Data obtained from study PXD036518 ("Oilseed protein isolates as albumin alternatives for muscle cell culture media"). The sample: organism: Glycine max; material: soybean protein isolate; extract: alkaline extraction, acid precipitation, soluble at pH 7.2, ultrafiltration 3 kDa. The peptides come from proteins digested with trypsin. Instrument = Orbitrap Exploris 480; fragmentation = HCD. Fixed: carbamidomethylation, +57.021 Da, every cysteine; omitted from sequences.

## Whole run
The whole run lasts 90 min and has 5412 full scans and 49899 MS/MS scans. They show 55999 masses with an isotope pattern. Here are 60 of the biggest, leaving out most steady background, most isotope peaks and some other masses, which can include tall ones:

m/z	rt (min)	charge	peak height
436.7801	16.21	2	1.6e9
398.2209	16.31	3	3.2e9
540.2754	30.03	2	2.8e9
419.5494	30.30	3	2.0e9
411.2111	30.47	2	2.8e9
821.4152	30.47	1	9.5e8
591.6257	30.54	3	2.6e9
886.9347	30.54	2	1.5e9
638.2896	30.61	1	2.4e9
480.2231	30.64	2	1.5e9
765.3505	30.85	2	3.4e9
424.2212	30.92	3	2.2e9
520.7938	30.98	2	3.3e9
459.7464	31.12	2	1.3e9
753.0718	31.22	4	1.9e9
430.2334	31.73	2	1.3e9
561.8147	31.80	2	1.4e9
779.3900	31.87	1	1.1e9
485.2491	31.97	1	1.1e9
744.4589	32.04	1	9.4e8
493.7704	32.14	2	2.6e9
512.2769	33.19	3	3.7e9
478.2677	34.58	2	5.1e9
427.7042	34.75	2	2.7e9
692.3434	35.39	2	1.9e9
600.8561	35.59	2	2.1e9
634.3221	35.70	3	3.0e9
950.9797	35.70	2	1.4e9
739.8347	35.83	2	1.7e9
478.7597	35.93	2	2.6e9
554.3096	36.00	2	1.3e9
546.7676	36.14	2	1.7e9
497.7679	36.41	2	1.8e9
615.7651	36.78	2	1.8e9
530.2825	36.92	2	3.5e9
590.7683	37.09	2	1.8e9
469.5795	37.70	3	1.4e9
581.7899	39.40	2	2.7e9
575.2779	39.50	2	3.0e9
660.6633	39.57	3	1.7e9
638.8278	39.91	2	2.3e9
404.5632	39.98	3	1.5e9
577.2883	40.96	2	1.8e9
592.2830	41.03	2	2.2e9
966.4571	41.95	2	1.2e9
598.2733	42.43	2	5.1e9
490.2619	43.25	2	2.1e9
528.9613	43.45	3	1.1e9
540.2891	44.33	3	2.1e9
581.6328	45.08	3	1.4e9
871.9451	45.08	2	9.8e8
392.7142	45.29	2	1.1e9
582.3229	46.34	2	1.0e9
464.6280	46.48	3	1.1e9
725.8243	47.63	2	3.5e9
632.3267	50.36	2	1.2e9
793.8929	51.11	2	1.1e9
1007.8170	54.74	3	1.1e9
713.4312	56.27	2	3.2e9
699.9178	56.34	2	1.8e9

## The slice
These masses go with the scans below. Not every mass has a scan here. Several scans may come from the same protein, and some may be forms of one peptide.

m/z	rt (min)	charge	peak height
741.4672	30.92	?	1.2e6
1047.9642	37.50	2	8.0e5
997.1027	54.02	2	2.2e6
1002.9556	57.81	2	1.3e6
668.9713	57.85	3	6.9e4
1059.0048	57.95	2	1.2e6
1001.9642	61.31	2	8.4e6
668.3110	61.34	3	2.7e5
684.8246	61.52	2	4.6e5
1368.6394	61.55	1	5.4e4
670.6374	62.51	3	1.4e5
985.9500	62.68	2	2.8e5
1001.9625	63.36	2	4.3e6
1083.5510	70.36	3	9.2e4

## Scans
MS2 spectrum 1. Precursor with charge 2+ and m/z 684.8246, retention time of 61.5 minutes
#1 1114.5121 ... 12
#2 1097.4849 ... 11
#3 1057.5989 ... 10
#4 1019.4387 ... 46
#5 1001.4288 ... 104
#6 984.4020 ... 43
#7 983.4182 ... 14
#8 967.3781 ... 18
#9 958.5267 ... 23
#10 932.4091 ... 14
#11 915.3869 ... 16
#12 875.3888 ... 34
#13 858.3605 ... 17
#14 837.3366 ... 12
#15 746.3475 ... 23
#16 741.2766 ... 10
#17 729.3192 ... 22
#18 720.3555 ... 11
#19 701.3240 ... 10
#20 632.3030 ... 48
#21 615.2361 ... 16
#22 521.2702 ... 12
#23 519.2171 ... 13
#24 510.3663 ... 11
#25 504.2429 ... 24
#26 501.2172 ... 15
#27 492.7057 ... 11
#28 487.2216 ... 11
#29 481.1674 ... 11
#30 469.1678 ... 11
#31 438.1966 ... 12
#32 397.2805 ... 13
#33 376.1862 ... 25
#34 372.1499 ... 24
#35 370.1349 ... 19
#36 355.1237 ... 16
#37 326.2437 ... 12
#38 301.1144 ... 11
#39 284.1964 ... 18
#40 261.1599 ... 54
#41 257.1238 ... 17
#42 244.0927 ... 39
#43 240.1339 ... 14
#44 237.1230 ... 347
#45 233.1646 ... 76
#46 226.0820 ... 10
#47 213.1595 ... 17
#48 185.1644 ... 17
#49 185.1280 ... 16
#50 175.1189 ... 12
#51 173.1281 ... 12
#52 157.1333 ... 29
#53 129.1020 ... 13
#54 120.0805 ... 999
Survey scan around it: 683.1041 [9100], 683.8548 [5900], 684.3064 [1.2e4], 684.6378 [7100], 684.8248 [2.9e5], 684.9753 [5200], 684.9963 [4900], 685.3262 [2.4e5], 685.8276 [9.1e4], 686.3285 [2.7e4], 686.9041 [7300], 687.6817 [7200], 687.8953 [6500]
Best hit: LFDQQNEGSIFA
Certainty: secure
Protein: a variant or close relative of Sucrose-binding protein (SBP, Q04672)
Peak labels: F immonium (120.0805) | y2 (237.1230) | b9-H2O (1001.4288) | a2 (233.1646) | b2 (261.1599) | b5 (632.3030) | b9 (1019.4387) | int(DQ) (244.0927) | b7 (875.3888) | b3 (376.1862) | b4 (504.2429) | int(DQQ) (372.1499) | b6 (746.3475) | b6-NH3 (729.3192) | int(QQ) (257.1238) | b7-NH3 (858.3605) | b8-NH3 (915.3869) | b8 (932.4091) | int(FDQQ) (519.2171) | b10-H2O (1114.5121) | int(NEG) (301.1144) | b4-NH3 (487.2216)

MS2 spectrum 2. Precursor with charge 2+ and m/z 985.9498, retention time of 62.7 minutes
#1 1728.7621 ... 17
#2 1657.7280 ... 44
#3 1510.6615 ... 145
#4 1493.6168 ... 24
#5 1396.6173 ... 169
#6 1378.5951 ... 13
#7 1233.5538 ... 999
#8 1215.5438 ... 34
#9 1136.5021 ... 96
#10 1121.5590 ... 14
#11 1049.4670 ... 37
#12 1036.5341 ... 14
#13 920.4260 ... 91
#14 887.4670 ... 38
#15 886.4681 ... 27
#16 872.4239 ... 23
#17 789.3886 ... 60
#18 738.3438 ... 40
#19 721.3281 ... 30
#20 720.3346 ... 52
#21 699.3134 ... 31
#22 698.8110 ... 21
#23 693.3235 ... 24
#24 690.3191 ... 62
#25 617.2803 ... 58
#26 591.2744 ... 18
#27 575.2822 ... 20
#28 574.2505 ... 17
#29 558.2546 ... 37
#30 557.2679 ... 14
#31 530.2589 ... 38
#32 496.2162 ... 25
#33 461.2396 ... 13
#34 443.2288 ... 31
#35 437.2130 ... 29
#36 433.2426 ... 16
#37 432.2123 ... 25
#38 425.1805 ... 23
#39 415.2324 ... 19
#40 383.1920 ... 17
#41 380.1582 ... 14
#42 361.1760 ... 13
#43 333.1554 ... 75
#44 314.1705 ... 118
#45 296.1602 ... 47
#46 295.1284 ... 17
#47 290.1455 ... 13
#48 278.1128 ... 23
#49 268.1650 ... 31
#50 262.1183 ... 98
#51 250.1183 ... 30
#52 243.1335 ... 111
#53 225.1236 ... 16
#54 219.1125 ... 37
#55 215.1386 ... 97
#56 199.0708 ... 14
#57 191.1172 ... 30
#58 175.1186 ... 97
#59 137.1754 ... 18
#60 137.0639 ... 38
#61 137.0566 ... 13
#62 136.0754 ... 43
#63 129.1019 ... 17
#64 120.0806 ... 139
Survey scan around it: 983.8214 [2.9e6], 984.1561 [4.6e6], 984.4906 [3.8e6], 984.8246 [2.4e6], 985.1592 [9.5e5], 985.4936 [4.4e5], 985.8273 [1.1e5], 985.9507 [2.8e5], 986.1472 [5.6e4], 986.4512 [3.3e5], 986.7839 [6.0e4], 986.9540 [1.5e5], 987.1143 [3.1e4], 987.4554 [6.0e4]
Best hit: ELAFNYPSEMVN(-nh3)GVFDR
Certainty: favoured
Protein: a variant or close relative of Sucrose-binding protein (SBP, Q04672), if the peptide is right
Peak labels: y11 (1233.5538) | y12 (1396.6173) | y13 (1510.6615) | F immonium (120.0806) | b3 (314.1705) | b2 (243.1335) | int(FN) (262.1183) | y1 (175.1186) | a2 (215.1386) | y10 (1136.5021) | y8 (920.4260) | int(AFN) (333.1554) | y6 (690.3191) | y7 (789.3886) | y11^2+ (617.2803) | b6-H2O (720.3346) | b3-H2O (296.1602) | y14 (1657.7280) | Y immonium (136.0754) | b6 (738.3438) | b5-NH3 (558.2546) | int(AF) (219.1125) | y9 (1049.4670) | y11-H2O (1215.5438) | y12^2+ 13C (699.3134) | b4-H2O (443.2288) | int(AF-CO) (191.1172) | int(NY-CO) (250.1183) | y3 (437.2130) | int(AFNY) (496.2162) | int(NY) (278.1128) | int(FNY) (425.1805) | y12^2+ (698.8110) | b5 (575.2822) | y15 (1728.7621) | b2-H2O (225.1236) | a4 (433.2426) | b5-H2O (557.2679) | b4 (461.2396) | b12 (1378.5951) | y2 (290.1455)

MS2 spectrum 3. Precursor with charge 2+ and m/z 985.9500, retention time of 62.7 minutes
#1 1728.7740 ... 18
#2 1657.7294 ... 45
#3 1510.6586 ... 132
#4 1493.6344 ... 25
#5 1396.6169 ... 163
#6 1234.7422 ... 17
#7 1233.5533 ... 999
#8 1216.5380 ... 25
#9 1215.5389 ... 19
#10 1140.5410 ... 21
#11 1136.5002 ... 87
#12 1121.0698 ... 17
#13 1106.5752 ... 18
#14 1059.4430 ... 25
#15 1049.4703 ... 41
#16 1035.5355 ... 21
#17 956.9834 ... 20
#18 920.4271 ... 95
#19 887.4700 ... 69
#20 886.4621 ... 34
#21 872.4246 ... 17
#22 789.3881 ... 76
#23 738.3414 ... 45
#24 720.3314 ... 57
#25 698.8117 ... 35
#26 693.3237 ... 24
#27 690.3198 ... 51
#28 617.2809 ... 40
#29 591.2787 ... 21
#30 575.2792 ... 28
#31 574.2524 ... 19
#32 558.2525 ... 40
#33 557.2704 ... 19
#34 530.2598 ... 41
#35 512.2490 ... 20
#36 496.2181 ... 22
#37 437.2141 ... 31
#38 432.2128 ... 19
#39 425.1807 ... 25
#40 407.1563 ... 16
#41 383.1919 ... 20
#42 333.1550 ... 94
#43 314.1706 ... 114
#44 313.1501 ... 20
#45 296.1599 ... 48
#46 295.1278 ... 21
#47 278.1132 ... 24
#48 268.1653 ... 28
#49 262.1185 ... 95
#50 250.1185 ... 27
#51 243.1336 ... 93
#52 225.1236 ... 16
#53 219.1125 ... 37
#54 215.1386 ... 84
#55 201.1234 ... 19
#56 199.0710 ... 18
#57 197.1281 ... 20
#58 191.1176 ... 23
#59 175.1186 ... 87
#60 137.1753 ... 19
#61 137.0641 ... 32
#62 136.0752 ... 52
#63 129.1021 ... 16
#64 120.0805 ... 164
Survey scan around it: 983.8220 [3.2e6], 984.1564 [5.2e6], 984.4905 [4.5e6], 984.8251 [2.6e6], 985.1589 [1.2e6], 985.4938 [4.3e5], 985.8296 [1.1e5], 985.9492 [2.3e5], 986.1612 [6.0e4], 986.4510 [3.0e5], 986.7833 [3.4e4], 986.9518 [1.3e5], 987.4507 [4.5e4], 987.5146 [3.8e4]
Best hit: ELAFNYPSEMVN(-nh3)GVFDR
Certainty: favoured
Protein: a variant or close relative of Sucrose-binding protein (SBP, Q04672), if the peptide is right
Peak labels: y11 (1233.5533) | F immonium (120.0805) | y12 (1396.6169) | y13 (1510.6586) | b3 (314.1706) | y8 (920.4271) | int(FN) (262.1185) | int(AFN) (333.1550) | b2 (243.1336) | y10 (1136.5002) | y1 (175.1186) | a2 (215.1386) | y7 (789.3881) | b6-H2O (720.3314) | Y immonium (136.0752) | y6 (690.3198) | b3-H2O (296.1599) | y14 (1657.7294) | b6 (738.3414) | y9 (1049.4703) | b5-NH3 (558.2525) | y11^2+ (617.2809) | int(AF) (219.1125) | y12^2+ (698.8117) | y3 (437.2141) | b5 (575.2792) | int(NY-CO) (250.1185) | y11-NH3 (1216.5380) | int(FNY) (425.1807) | y13-NH3 (1493.6344) | int(NY) (278.1132) | int(AF-CO) (191.1176) | int(AFNY) (496.2181) | b5-H2O (557.2704) | y11-H2O (1215.5389) | y15 (1728.7740) | b2-H2O (225.1236)

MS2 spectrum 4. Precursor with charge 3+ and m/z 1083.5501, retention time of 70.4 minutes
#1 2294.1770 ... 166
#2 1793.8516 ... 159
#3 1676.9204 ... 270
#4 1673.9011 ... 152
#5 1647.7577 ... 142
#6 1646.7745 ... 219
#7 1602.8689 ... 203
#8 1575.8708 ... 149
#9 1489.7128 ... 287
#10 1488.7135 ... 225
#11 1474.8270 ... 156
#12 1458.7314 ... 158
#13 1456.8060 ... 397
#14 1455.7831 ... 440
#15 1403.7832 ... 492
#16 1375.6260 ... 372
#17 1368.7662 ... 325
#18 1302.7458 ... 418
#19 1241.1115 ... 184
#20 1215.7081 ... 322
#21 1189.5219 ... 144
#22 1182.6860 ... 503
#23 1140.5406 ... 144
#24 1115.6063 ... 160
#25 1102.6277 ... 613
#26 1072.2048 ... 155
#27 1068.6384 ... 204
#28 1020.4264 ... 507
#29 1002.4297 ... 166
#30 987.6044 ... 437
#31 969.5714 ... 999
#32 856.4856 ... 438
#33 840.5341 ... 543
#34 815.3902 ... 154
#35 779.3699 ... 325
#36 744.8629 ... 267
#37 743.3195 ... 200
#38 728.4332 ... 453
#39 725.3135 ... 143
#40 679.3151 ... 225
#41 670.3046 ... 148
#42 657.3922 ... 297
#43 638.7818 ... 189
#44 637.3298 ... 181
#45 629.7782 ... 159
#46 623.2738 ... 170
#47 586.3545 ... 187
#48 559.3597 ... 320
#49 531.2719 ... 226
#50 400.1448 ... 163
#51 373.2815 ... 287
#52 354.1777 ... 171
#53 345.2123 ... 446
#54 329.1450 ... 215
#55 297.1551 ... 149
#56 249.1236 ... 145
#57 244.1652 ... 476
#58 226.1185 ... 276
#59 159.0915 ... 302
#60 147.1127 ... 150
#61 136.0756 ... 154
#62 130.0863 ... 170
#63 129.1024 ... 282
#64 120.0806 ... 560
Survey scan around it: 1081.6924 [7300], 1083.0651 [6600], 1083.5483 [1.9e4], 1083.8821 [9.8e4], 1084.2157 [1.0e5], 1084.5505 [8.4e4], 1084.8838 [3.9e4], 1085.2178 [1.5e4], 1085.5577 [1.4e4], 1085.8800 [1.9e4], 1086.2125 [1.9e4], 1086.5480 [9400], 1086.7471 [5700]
Best hit: EFFGPGGRDPESVLSAFSWNVLQAALQTPK
Certainty: secure
Protein: a variant or close relative of Sucrose-binding protein (SBP, Q04672)
Peak labels: y9 (969.5714) | F immonium (120.0806) | y11 (1182.6860) | y2 (244.1652) | y7 (728.4332) | y3 (345.2123) | y13 (1455.7831) | y8 (856.4856) | b13 (1375.6260) | y12 (1368.7662) | b15-H2O^2+ (779.3699) | W immonium (159.0915) | y6 (657.3922) | b14 13C (1489.7128) | y1-H2O (129.1024) | b14^2+ (744.8629) | b13-H2O^2+ (679.3151) | b14 (1488.7135) | b16 (1646.7745) | y10 (1068.6384) | y14 (1602.8689) | b12^2+ (638.7818) | y5 (586.3545) | y1-NH3 (130.0863) | b17 (1793.8516) | b12-H2O^2+ (629.7782) | b16-NH3^2+ (815.3902) | y15 (1673.9011) | y1 (147.1127) | a2 (249.1236) | b11 (1189.5219) | b21^2+ (1140.5406)

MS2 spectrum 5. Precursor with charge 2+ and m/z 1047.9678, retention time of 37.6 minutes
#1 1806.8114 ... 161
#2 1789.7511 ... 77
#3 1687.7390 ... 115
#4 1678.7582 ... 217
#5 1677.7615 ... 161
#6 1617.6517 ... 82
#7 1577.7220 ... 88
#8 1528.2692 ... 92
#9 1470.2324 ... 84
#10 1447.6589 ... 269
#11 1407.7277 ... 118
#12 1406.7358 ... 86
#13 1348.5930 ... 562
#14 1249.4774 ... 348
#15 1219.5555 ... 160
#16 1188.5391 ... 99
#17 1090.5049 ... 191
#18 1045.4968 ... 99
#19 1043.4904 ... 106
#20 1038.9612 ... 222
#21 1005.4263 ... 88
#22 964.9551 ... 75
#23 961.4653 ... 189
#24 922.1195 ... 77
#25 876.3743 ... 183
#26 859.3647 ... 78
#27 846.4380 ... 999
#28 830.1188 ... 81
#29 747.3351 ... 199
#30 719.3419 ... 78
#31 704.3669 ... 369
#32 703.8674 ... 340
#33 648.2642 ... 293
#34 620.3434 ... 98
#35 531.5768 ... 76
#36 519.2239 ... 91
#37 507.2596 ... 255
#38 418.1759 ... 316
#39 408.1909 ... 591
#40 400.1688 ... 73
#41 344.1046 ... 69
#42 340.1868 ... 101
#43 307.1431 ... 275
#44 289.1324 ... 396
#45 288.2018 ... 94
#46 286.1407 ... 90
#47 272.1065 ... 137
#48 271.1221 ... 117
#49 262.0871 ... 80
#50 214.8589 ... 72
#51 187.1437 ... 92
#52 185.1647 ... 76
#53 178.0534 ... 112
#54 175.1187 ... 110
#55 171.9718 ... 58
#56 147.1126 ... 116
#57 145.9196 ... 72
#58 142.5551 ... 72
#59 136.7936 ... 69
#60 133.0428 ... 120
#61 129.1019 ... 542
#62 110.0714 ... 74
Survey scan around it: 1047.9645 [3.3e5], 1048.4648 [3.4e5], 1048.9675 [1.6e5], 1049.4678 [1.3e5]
Best hit: CKETEVEEEDPELVTCK
Certainty: secure
Protein: Sucrose-binding protein (SBP, Q04672)
Peak labels: y7 (846.4380) | y3 (408.1909) | y11 (1348.5930) | y1-H2O (129.1019) | b2 (289.1324) | b10 (1249.4774) | b3 (418.1759) | b5 (648.2642) | y2 (307.1431) | y12 (1447.6589) | y4 (507.2596) | precursor-H2O^2+ (1038.9612) | y14 13C (1678.7582) | b6 (747.3351) | y9 (1090.5049) | y8 (961.4653) | b7 (876.3743) | y15 (1806.8114) | y14 (1677.7615) | y10 (1219.5555) | b2-NH3 (272.1065) | a1 (133.0428) | b2-H2O (271.1221) | y1 (147.1126) | b14 (1687.7390) | int(PEL) (340.1868) | y5 (620.3434) | b4 (519.2239) | b8 (1005.4263) | int(TC) (262.0871) | a6 (719.3419) | y15-NH3 (1789.7511) | b3-H2O (400.1688)

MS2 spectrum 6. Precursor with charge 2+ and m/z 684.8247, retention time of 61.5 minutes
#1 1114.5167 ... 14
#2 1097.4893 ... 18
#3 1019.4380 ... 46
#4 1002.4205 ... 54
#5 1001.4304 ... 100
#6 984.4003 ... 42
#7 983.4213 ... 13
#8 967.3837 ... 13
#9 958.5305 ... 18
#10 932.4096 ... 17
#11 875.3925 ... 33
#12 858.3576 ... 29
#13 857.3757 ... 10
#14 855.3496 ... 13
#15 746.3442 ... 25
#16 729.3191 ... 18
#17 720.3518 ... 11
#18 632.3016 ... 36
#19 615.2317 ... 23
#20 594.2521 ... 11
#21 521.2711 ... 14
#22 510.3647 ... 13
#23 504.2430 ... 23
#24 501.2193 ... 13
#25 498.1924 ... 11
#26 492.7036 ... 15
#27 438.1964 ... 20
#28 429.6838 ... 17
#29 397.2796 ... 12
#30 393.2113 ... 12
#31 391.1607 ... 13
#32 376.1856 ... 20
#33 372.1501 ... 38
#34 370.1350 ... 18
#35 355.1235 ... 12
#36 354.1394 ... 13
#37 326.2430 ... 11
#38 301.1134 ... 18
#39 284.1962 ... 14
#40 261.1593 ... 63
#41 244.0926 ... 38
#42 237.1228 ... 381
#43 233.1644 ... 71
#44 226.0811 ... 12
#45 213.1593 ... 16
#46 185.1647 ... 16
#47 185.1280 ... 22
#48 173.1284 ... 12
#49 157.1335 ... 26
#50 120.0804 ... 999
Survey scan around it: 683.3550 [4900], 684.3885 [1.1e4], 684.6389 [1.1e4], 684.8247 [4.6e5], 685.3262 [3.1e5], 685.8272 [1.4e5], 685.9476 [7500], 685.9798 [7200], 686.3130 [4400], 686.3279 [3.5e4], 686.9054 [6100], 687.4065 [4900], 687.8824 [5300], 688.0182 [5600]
The same precursor as scan 1 and at about the same time. Shared peaks include that scan's b3, b4, b5, b6, b7, b8, b9 and y2.
Best hit: LFDQQNEGSIFA
Certainty: secure
Protein: a variant or close relative of Sucrose-binding protein (SBP, Q04672)
Peak labels: F immonium (120.0804) | y2 (237.1228) | b9-H2O (1001.4304) | a2 (233.1644) | b2 (261.1593) | b9-NH3 (1002.4205) | b9 (1019.4380) | int(DQ) (244.0926) | int(DQQ) (372.1501) | b5 (632.3016) | b7 (875.3925) | b7-NH3 (858.3576) | b6 (746.3442) | b4 (504.2430) | b3 (376.1856) | b6-NH3 (729.3191) | int(NEG) (301.1134) | b8 (932.4096) | b10-H2O (1114.5167) | int(FDQ) (391.1607) | b7-H2O (857.3757)

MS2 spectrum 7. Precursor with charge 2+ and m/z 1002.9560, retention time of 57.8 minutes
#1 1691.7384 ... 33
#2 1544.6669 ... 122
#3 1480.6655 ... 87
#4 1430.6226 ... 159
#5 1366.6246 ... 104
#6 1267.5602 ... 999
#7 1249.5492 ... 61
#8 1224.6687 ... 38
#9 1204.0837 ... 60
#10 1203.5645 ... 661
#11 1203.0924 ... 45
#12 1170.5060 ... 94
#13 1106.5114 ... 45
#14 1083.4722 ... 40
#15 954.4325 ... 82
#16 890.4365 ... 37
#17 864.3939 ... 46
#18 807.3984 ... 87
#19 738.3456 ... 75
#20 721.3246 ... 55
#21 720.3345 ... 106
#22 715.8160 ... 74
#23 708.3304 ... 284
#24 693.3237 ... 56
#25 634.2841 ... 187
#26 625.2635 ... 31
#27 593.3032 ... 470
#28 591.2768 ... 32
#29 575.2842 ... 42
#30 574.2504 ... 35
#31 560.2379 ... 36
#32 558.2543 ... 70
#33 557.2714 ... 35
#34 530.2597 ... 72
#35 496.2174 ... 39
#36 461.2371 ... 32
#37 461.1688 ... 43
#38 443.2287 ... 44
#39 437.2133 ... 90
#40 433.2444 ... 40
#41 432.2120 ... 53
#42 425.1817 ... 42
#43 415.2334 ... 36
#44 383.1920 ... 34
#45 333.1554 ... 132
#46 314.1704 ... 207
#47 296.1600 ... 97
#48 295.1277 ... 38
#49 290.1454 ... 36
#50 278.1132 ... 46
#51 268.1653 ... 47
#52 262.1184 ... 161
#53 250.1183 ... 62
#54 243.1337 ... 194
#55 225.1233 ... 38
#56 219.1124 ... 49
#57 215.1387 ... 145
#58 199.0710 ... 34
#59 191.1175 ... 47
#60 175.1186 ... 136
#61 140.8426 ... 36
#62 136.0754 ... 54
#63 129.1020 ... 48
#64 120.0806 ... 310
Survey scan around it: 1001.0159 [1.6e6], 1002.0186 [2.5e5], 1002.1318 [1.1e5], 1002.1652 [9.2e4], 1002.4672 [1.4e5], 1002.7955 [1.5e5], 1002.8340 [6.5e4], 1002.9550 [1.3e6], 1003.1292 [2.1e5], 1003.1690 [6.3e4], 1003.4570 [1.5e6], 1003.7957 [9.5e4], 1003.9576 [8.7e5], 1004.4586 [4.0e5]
Best hit: ELAFNYPSEM(ox)VN(deam)GVFDR
Certainty: secure
Protein: a variant or close relative of Sucrose-binding protein (SBP, Q04672)
Peak labels: y11 (1267.5602) | y11-CH4SO (1203.5645) | y5 (593.3032) | F immonium (120.0806) | y6 (708.3304) | b3 (314.1704) | b2 (243.1337) | y11^2+ (634.2841) | int(FN) (262.1184) | y12 (1430.6226) | a2 (215.1387) | y1 (175.1186) | int(AFN) (333.1554) | y13 (1544.6669) | b6-H2O (720.3345) | y12-CH4SO (1366.6246) | b3-H2O (296.1600) | y10 (1170.5060) | y3 (437.2133) | y13-CH4SO (1480.6655) | y7 (807.3984) | y8 (954.4325) | b6 (738.3456) | y12^2+ (715.8160) | b5-NH3 (558.2543) | int(NY-CO) (250.1183) | y11-H2O (1249.5492) | b6-NH3 (721.3246) | Y immonium (136.0754) | int(AF) (219.1124) | int(AF-CO) (191.1175) | int(NY) (278.1132) | y10-CH4SO (1106.5114) | b4-H2O (443.2287) | int(PSEM(ox)) (461.1688) | int(FNY) (425.1817) | b5 (575.2842) | a4 (433.2444) | y9 (1083.4722) | int(AFNY) (496.2174) | b2-H2O (225.1233) | y8-CH4SO (890.4365) | y2 (290.1454) | int(PSEM(ox)V) (560.2379) | b5-H2O (557.2714) | y14 (1691.7384) | b4 (461.2371)

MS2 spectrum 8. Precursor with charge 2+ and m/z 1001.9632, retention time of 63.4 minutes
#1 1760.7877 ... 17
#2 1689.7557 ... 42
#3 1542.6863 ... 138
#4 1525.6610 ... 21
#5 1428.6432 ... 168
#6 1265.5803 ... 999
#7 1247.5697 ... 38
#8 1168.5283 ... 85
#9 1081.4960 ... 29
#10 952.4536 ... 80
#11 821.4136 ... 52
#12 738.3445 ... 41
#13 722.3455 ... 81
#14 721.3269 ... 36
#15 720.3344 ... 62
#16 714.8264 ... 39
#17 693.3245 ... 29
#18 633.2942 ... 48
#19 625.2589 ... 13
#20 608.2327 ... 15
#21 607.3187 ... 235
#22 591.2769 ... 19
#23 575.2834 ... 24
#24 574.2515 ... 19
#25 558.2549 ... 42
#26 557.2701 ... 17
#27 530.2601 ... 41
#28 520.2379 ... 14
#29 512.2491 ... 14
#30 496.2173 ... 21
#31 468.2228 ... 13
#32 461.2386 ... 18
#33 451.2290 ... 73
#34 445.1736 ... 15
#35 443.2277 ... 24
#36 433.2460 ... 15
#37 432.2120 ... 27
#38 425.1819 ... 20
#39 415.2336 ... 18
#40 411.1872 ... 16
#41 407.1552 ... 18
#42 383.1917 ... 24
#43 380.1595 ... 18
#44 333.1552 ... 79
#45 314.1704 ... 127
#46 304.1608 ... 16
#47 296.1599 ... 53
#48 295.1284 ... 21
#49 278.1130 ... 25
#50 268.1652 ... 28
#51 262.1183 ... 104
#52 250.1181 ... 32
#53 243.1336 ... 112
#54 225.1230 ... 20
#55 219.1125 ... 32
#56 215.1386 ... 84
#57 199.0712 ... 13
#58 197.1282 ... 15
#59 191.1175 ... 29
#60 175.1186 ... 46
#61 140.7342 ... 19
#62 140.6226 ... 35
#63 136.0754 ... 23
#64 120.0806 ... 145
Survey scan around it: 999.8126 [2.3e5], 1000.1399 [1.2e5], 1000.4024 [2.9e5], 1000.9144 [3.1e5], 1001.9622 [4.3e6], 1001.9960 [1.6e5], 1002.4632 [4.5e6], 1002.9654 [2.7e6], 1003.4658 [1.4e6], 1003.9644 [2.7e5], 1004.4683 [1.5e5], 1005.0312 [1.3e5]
Best hit: ELAFNYPSEMVN(deam)GVFER
Certainty: secure
Protein: a variant or close relative of Sucrose-binding protein (SBP, Q04672)
Peak labels: y11 (1265.5803) | y5 (607.3187) | y12 (1428.6432) | F immonium (120.0806) | y13 (1542.6863) | b3 (314.1704) | b2 (243.1336) | int(FN) (262.1183) | y10 (1168.5283) | a2 (215.1386) | y6 (722.3455) | y8 (952.4536) | int(AFN) (333.1552) | y3 (451.2290) | b6-H2O (720.3344) | b3-H2O (296.1599) | y7 (821.4136) | y11^2+ (633.2942) | y1 (175.1186) | y14 (1689.7557) | b5-NH3 (558.2549) | b6 (738.3445) | y12^2+ (714.8264) | y11-H2O (1247.5697) | int(AF) (219.1125) | int(NY-CO) (250.1181) | int(AF-CO) (191.1175) | y9 (1081.4960) | int(NY) (278.1130) | b5 (575.2834) | b4-H2O (443.2277) | Y immonium (136.0754) | int(AFNY) (496.2173) | y13-NH3 (1525.6610) | int(FNY) (425.1819) | b2-H2O (225.1230) | b4 (461.2386) | y15 (1760.7877) | b5-H2O (557.2701) | y2 (304.1608) | a4 (433.2460) | int(PSEM) (445.1736)

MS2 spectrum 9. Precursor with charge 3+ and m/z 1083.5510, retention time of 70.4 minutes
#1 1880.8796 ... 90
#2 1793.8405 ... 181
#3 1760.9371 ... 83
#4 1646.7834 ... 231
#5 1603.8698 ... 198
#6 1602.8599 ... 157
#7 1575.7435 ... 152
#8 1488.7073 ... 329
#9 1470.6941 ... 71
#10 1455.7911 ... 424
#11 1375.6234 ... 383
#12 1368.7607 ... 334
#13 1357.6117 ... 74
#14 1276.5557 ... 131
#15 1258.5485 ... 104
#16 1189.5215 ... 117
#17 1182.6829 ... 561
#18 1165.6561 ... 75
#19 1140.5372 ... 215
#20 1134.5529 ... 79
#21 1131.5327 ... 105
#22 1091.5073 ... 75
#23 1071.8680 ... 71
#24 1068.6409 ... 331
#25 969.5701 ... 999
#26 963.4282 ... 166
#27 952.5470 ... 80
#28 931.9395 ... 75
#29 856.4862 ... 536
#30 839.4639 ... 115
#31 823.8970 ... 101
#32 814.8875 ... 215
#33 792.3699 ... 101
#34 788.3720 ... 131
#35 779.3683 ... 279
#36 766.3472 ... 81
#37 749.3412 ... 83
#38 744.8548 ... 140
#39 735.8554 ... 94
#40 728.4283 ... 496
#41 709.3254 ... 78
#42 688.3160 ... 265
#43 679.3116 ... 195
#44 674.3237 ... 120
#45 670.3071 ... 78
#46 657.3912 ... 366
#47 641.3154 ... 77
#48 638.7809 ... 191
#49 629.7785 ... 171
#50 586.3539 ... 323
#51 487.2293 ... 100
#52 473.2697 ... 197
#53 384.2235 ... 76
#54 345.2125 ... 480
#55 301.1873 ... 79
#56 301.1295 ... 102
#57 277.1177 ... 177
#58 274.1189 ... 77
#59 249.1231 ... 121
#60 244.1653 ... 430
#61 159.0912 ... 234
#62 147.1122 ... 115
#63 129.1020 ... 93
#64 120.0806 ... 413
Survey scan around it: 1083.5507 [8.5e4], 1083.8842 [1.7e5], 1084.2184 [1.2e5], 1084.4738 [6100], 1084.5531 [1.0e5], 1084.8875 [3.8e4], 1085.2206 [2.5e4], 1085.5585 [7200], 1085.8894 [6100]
Same precursor as scan 4 and at about the same time. The peaks in common include scan 4's y7, y8, y9, y10, y11, y12, y13 and y14.
Best hit: EFFGPGGRDPESVLSAFSWNVLQAALQTPK
Certainty: secure
Protein: a variant or close relative of Sucrose-binding protein (SBP, Q04672)
Peak labels: y9 (969.5701) | y11 (1182.6829) | y8 (856.4862) | y7 (728.4283) | y3 (345.2125) | y2 (244.1653) | y13 (1455.7911) | F immonium (120.0806) | b13 (1375.6234) | y6 (657.3912) | y12 (1368.7607) | y10 (1068.6409) | b14 (1488.7073) | y5 (586.3539) | b15-H2O^2+ (779.3683) | b13^2+ (688.3160) | W immonium (159.0912) | b16 (1646.7834) | b21^2+ (1140.5372) | b16-H2O^2+ (814.8875) | y14 13C (1603.8698) | y4 (473.2697) | b13-H2O^2+ (679.3116) | b12^2+ (638.7809) | b17 (1793.8405) | b2 (277.1177) | b12-H2O^2+ (629.7785) | b9 (963.4282) | y14 (1602.8599) | b15 (1575.7435) | b14^2+ (744.8548) | b15^2+ (788.3720) | b12 (1276.5557) | a2 (249.1231) | b11 (1189.5215) | y1 (147.1122) | y8-NH3 (839.4639) | b21-H2O^2+ (1131.5327) | b12-H2O (1258.5485) | int(WN) (301.1295) | b16^2+ (823.8970) | int(SWNV) (487.2293) | b14-H2O^2+ (735.8554) | y1-H2O (129.1020) | b18 (1880.8796) | y16 (1760.9371) | y9-NH3 (952.5470) | int(SW) (274.1189) | int(LQAA) (384.2235) | b18-H2O^2+ (931.9395) | y11-NH3 (1165.6561) | b13-H2O (1357.6117) | b14-H2O (1470.6941)

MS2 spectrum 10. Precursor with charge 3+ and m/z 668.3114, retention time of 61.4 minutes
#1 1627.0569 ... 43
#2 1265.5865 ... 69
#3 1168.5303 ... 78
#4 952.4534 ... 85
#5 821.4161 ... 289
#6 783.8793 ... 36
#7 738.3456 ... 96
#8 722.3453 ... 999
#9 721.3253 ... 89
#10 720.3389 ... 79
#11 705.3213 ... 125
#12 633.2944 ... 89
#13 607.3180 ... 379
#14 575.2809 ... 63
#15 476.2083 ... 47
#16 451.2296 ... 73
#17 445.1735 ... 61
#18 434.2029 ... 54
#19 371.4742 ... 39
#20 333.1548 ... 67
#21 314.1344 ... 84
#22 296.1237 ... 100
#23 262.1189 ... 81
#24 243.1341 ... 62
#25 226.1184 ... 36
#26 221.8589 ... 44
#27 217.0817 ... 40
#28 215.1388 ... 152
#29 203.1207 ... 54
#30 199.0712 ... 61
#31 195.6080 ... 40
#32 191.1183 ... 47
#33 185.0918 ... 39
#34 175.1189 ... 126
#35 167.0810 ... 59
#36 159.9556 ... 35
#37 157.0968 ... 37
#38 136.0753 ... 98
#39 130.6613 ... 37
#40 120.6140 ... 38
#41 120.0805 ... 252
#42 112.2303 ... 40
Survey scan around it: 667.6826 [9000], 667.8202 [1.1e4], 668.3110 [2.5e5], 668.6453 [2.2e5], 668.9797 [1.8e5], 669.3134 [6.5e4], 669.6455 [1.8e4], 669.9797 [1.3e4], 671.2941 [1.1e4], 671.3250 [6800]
The same neutral mass as scan 8, in a different charge state, but 2 min earlier. Shared peaks include scan 8's y3, y5, y6, y7, y8, y10, y11 and y11^2+.
Best hit: ELAFNYPSEMVN(deam)GVFER
Certainty: secure
Protein: a variant or close relative of Sucrose-binding protein (SBP, Q04672)
Peak labels: y6 (722.3453) | y5 (607.3180) | y7 (821.4161) | F immonium (120.0805) | a2 (215.1388) | y1 (175.1189) | y6-NH3 (705.3213) | int(PSE-H2O) (296.1237) | Y immonium (136.0753) | b6 (738.3456) | y11^2+ (633.2944) | b6-NH3 (721.3253) | y8 (952.4534) | int(PSE) (314.1344) | int(FN) (262.1189) | b6-H2O (720.3389) | y10 (1168.5303) | y3 (451.2296) | y11 (1265.5865) | int(AFN) (333.1548) | b5 (575.2809) | b2 (243.1341) | int(PSEM) (445.1735) | int(SE-H2O) (199.0712) | int(PS-H2O) (167.0810) | y3-NH3 (434.2029) | int(SE) (217.0817) | int(PS) (185.0918) | int(GV) (157.0968) | y3^2+ (226.1184)

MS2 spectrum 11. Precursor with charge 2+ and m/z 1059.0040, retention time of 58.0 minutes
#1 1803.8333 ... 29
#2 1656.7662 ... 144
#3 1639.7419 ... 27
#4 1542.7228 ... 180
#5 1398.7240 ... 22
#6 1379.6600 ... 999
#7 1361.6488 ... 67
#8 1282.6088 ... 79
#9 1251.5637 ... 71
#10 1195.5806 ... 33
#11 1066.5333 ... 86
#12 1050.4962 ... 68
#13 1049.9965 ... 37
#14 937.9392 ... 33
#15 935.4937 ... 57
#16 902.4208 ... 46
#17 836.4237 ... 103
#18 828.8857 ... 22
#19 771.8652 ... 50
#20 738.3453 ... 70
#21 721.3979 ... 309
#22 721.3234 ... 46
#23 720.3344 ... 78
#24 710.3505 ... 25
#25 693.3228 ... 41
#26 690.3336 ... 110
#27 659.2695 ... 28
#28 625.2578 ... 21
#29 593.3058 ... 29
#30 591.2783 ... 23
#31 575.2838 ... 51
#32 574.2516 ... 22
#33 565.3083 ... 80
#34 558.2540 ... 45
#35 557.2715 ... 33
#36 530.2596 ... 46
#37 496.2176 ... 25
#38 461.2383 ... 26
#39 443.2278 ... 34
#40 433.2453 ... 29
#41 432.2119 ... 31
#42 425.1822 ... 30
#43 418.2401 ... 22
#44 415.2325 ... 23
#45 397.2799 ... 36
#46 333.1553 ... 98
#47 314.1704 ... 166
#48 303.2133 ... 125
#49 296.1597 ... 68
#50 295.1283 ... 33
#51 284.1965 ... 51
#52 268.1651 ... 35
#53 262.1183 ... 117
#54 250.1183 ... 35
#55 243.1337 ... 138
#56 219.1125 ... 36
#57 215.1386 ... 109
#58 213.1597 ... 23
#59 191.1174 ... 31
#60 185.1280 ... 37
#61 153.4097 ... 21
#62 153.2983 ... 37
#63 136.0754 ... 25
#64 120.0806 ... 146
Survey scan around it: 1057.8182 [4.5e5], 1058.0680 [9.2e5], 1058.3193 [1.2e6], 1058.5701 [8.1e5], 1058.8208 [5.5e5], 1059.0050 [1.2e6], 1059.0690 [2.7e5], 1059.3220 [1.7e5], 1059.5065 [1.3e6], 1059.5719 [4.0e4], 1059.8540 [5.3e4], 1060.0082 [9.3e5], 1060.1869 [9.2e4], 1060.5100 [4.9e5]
Against scan 7, this peptide measures about 112.10 Da heavier. Shared peaks include that scan's b2, b3, b4, b5 and b6. Shifted by that mass, divided by the ion's charge: scan 7's y8 to 1066.5333 (y9 here), y9 to 1195.5806 (y10 here), y10 to 1282.6088 (y11 here), y11 to 1379.6600 (y12 here), y11^2+ to 690.3336 (y12^2+ here).
Best hit: ELAFNYPSEMVN(deam)GVFDRK
Certainty: secure
Protein: a variant or close relative of Sucrose-binding protein (SBP, Q04672)
Peak labels: y12 (1379.6600) | y6 (721.3979) | y13 (1542.7228) | b3 (314.1704) | F immonium (120.0806) | y14 (1656.7662) | b2 (243.1337) | y2 (303.2133) | int(FN) (262.1183) | y12^2+ (690.3336) | a2 (215.1386) | y7 (836.4237) | int(AFN) (333.1553) | y9 (1066.5333) | y4 (565.3083) | y11 (1282.6088) | b6-H2O (720.3344) | b6 (738.3453) | b3-H2O (296.1597) | precursor-NH3^2+ (1050.4962) | y12-H2O (1361.6488) | y8 (935.4937) | b5 (575.2838) | y13^2+ (771.8652) | b6-NH3 (721.3234) | y15^2+ (902.4208) | b5-NH3 (558.2540) | precursor-H2O^2+ (1049.9965) | int(LA) (185.1280) | int(AF) (219.1125) | b4-H2O (443.2278) | y10 (1195.5806) | y16^2+ (937.9392) | b5-H2O (557.2715) | int(AF-CO) (191.1174) | int(FNY) (425.1822) | y15 (1803.8333) | a4 (433.2453) | int(PSEMVN(deam)) (659.2695) | y14-NH3 (1639.7419) | b4 (461.2383) | a6 (710.3505) | int(AFNY) (496.2176) | Y immonium (136.0754) | y3 (418.2401) | y14^2+ (828.8857)

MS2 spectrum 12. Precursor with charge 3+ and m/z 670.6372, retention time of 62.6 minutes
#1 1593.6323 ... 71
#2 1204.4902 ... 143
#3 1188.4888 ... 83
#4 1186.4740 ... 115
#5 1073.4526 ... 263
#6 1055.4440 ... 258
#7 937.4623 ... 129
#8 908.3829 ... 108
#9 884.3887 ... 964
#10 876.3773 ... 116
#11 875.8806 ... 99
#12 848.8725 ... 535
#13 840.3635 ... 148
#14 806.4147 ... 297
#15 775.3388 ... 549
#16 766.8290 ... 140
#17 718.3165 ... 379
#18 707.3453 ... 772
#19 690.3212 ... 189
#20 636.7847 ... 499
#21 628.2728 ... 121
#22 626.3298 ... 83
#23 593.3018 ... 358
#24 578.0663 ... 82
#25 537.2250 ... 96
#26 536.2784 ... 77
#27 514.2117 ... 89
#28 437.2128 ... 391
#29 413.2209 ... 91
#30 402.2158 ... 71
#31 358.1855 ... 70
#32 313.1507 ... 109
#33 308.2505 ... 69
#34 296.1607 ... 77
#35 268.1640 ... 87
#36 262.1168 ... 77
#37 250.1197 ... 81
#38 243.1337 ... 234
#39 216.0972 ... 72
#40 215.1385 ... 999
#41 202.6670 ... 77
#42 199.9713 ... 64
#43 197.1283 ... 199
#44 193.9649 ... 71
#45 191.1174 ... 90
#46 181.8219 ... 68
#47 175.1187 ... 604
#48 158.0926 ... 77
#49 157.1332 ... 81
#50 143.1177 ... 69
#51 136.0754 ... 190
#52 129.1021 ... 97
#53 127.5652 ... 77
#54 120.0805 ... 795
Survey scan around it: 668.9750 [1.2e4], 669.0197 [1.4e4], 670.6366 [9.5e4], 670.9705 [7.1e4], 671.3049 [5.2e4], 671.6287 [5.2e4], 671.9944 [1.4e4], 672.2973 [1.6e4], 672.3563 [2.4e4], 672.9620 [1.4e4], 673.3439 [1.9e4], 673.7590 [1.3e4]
Against scan 7, this peptide measures about 4.99 Da heavier. Recurring here: scan 7's b2, y1, y3 and y5. Moved by the same mass, divided by the ion's charge: scan 7's y11^2+ to 636.7847, y12^2+ to 718.3165.
Best hit: ELAFNYPSEMVNGVFDR + a sodium ion in place of a proton (+21.982 Da) (site open)
Certainty: probable
Protein: a variant or close relative of Sucrose-binding protein (SBP, Q04672)
Peak labels: a2 (215.1385) | y15^2+ (884.3887) | F immonium (120.0805) | y6 (707.3453) | y1 (175.1187) | y13^2+ (775.3388) | y14^2+ (848.8725) | y11^2+ (636.7847) | y3 (437.2128) | y12^2+ (718.3165) | y5 (593.3018) | y7 (806.4147) | b9 (1073.4526) | b9-H2O (1055.4440) | b2 (243.1337) | Y immonium (136.0754) | y6-NH3 (690.3212) | y14-NH3^2+ (840.3635) | b10 (1204.4902) | y13-NH3^2+ (766.8290) | y8 (937.4623) | y11-NH3^2+ (628.2728) | y15-NH3^2+ 13C (876.3773) | b10-H2O (1186.4740) | y15-NH3^2+ (875.8806) | y1-NH3 (158.0926) | int(FN) (262.1168) | b3-H2O (296.1607) | y4 (536.2784)

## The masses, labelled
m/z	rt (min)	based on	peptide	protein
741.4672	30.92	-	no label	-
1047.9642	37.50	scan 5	CKETEVEEEDPELVTCK	SBP
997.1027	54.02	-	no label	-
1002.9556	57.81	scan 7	ELAFNYPSEM(ox)VN(deam)GVFDR	a variant or close relative of SBP
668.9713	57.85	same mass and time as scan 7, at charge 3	ELAFNYPSEM(ox)VN(deam)GVFDR	a variant or close relative of SBP
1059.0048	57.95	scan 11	ELAFNYPSEMVN(deam)GVFDRK	a variant or close relative of SBP
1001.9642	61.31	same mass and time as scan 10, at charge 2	ELAFNYPSEMVN(deam)GVFER	a variant or close relative of SBP
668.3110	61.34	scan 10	ELAFNYPSEMVN(deam)GVFER	a variant or close relative of SBP
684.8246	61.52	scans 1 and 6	LFDQQNEGSIFA	a variant or close relative of SBP
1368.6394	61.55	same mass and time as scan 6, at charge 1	LFDQQNEGSIFA	a variant or close relative of SBP
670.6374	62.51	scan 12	ELAFNYPSEMVNGVFDR with a sodium ion in place of a proton (+21.982 Da) (unlocalised)	a variant or close relative of SBP
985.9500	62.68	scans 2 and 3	ELAFNYPSEMVN(-nh3)GVFDR (uncertain)	a variant or close relative of SBP, if the peptide is right
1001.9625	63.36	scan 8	ELAFNYPSEMVN(deam)GVFER	a variant or close relative of SBP
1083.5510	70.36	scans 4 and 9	EFFGPGGRDPESVLSAFSWNVLQAALQTPK	a variant or close relative of SBP

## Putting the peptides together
- Scans 1, 4, 5, 6, 7, 8, 9, 10, 11 and 12: 6 peptides of Sucrose-binding protein (SBP, Q04672) or of its close relatives. Scans 2 and 3 may belong here too.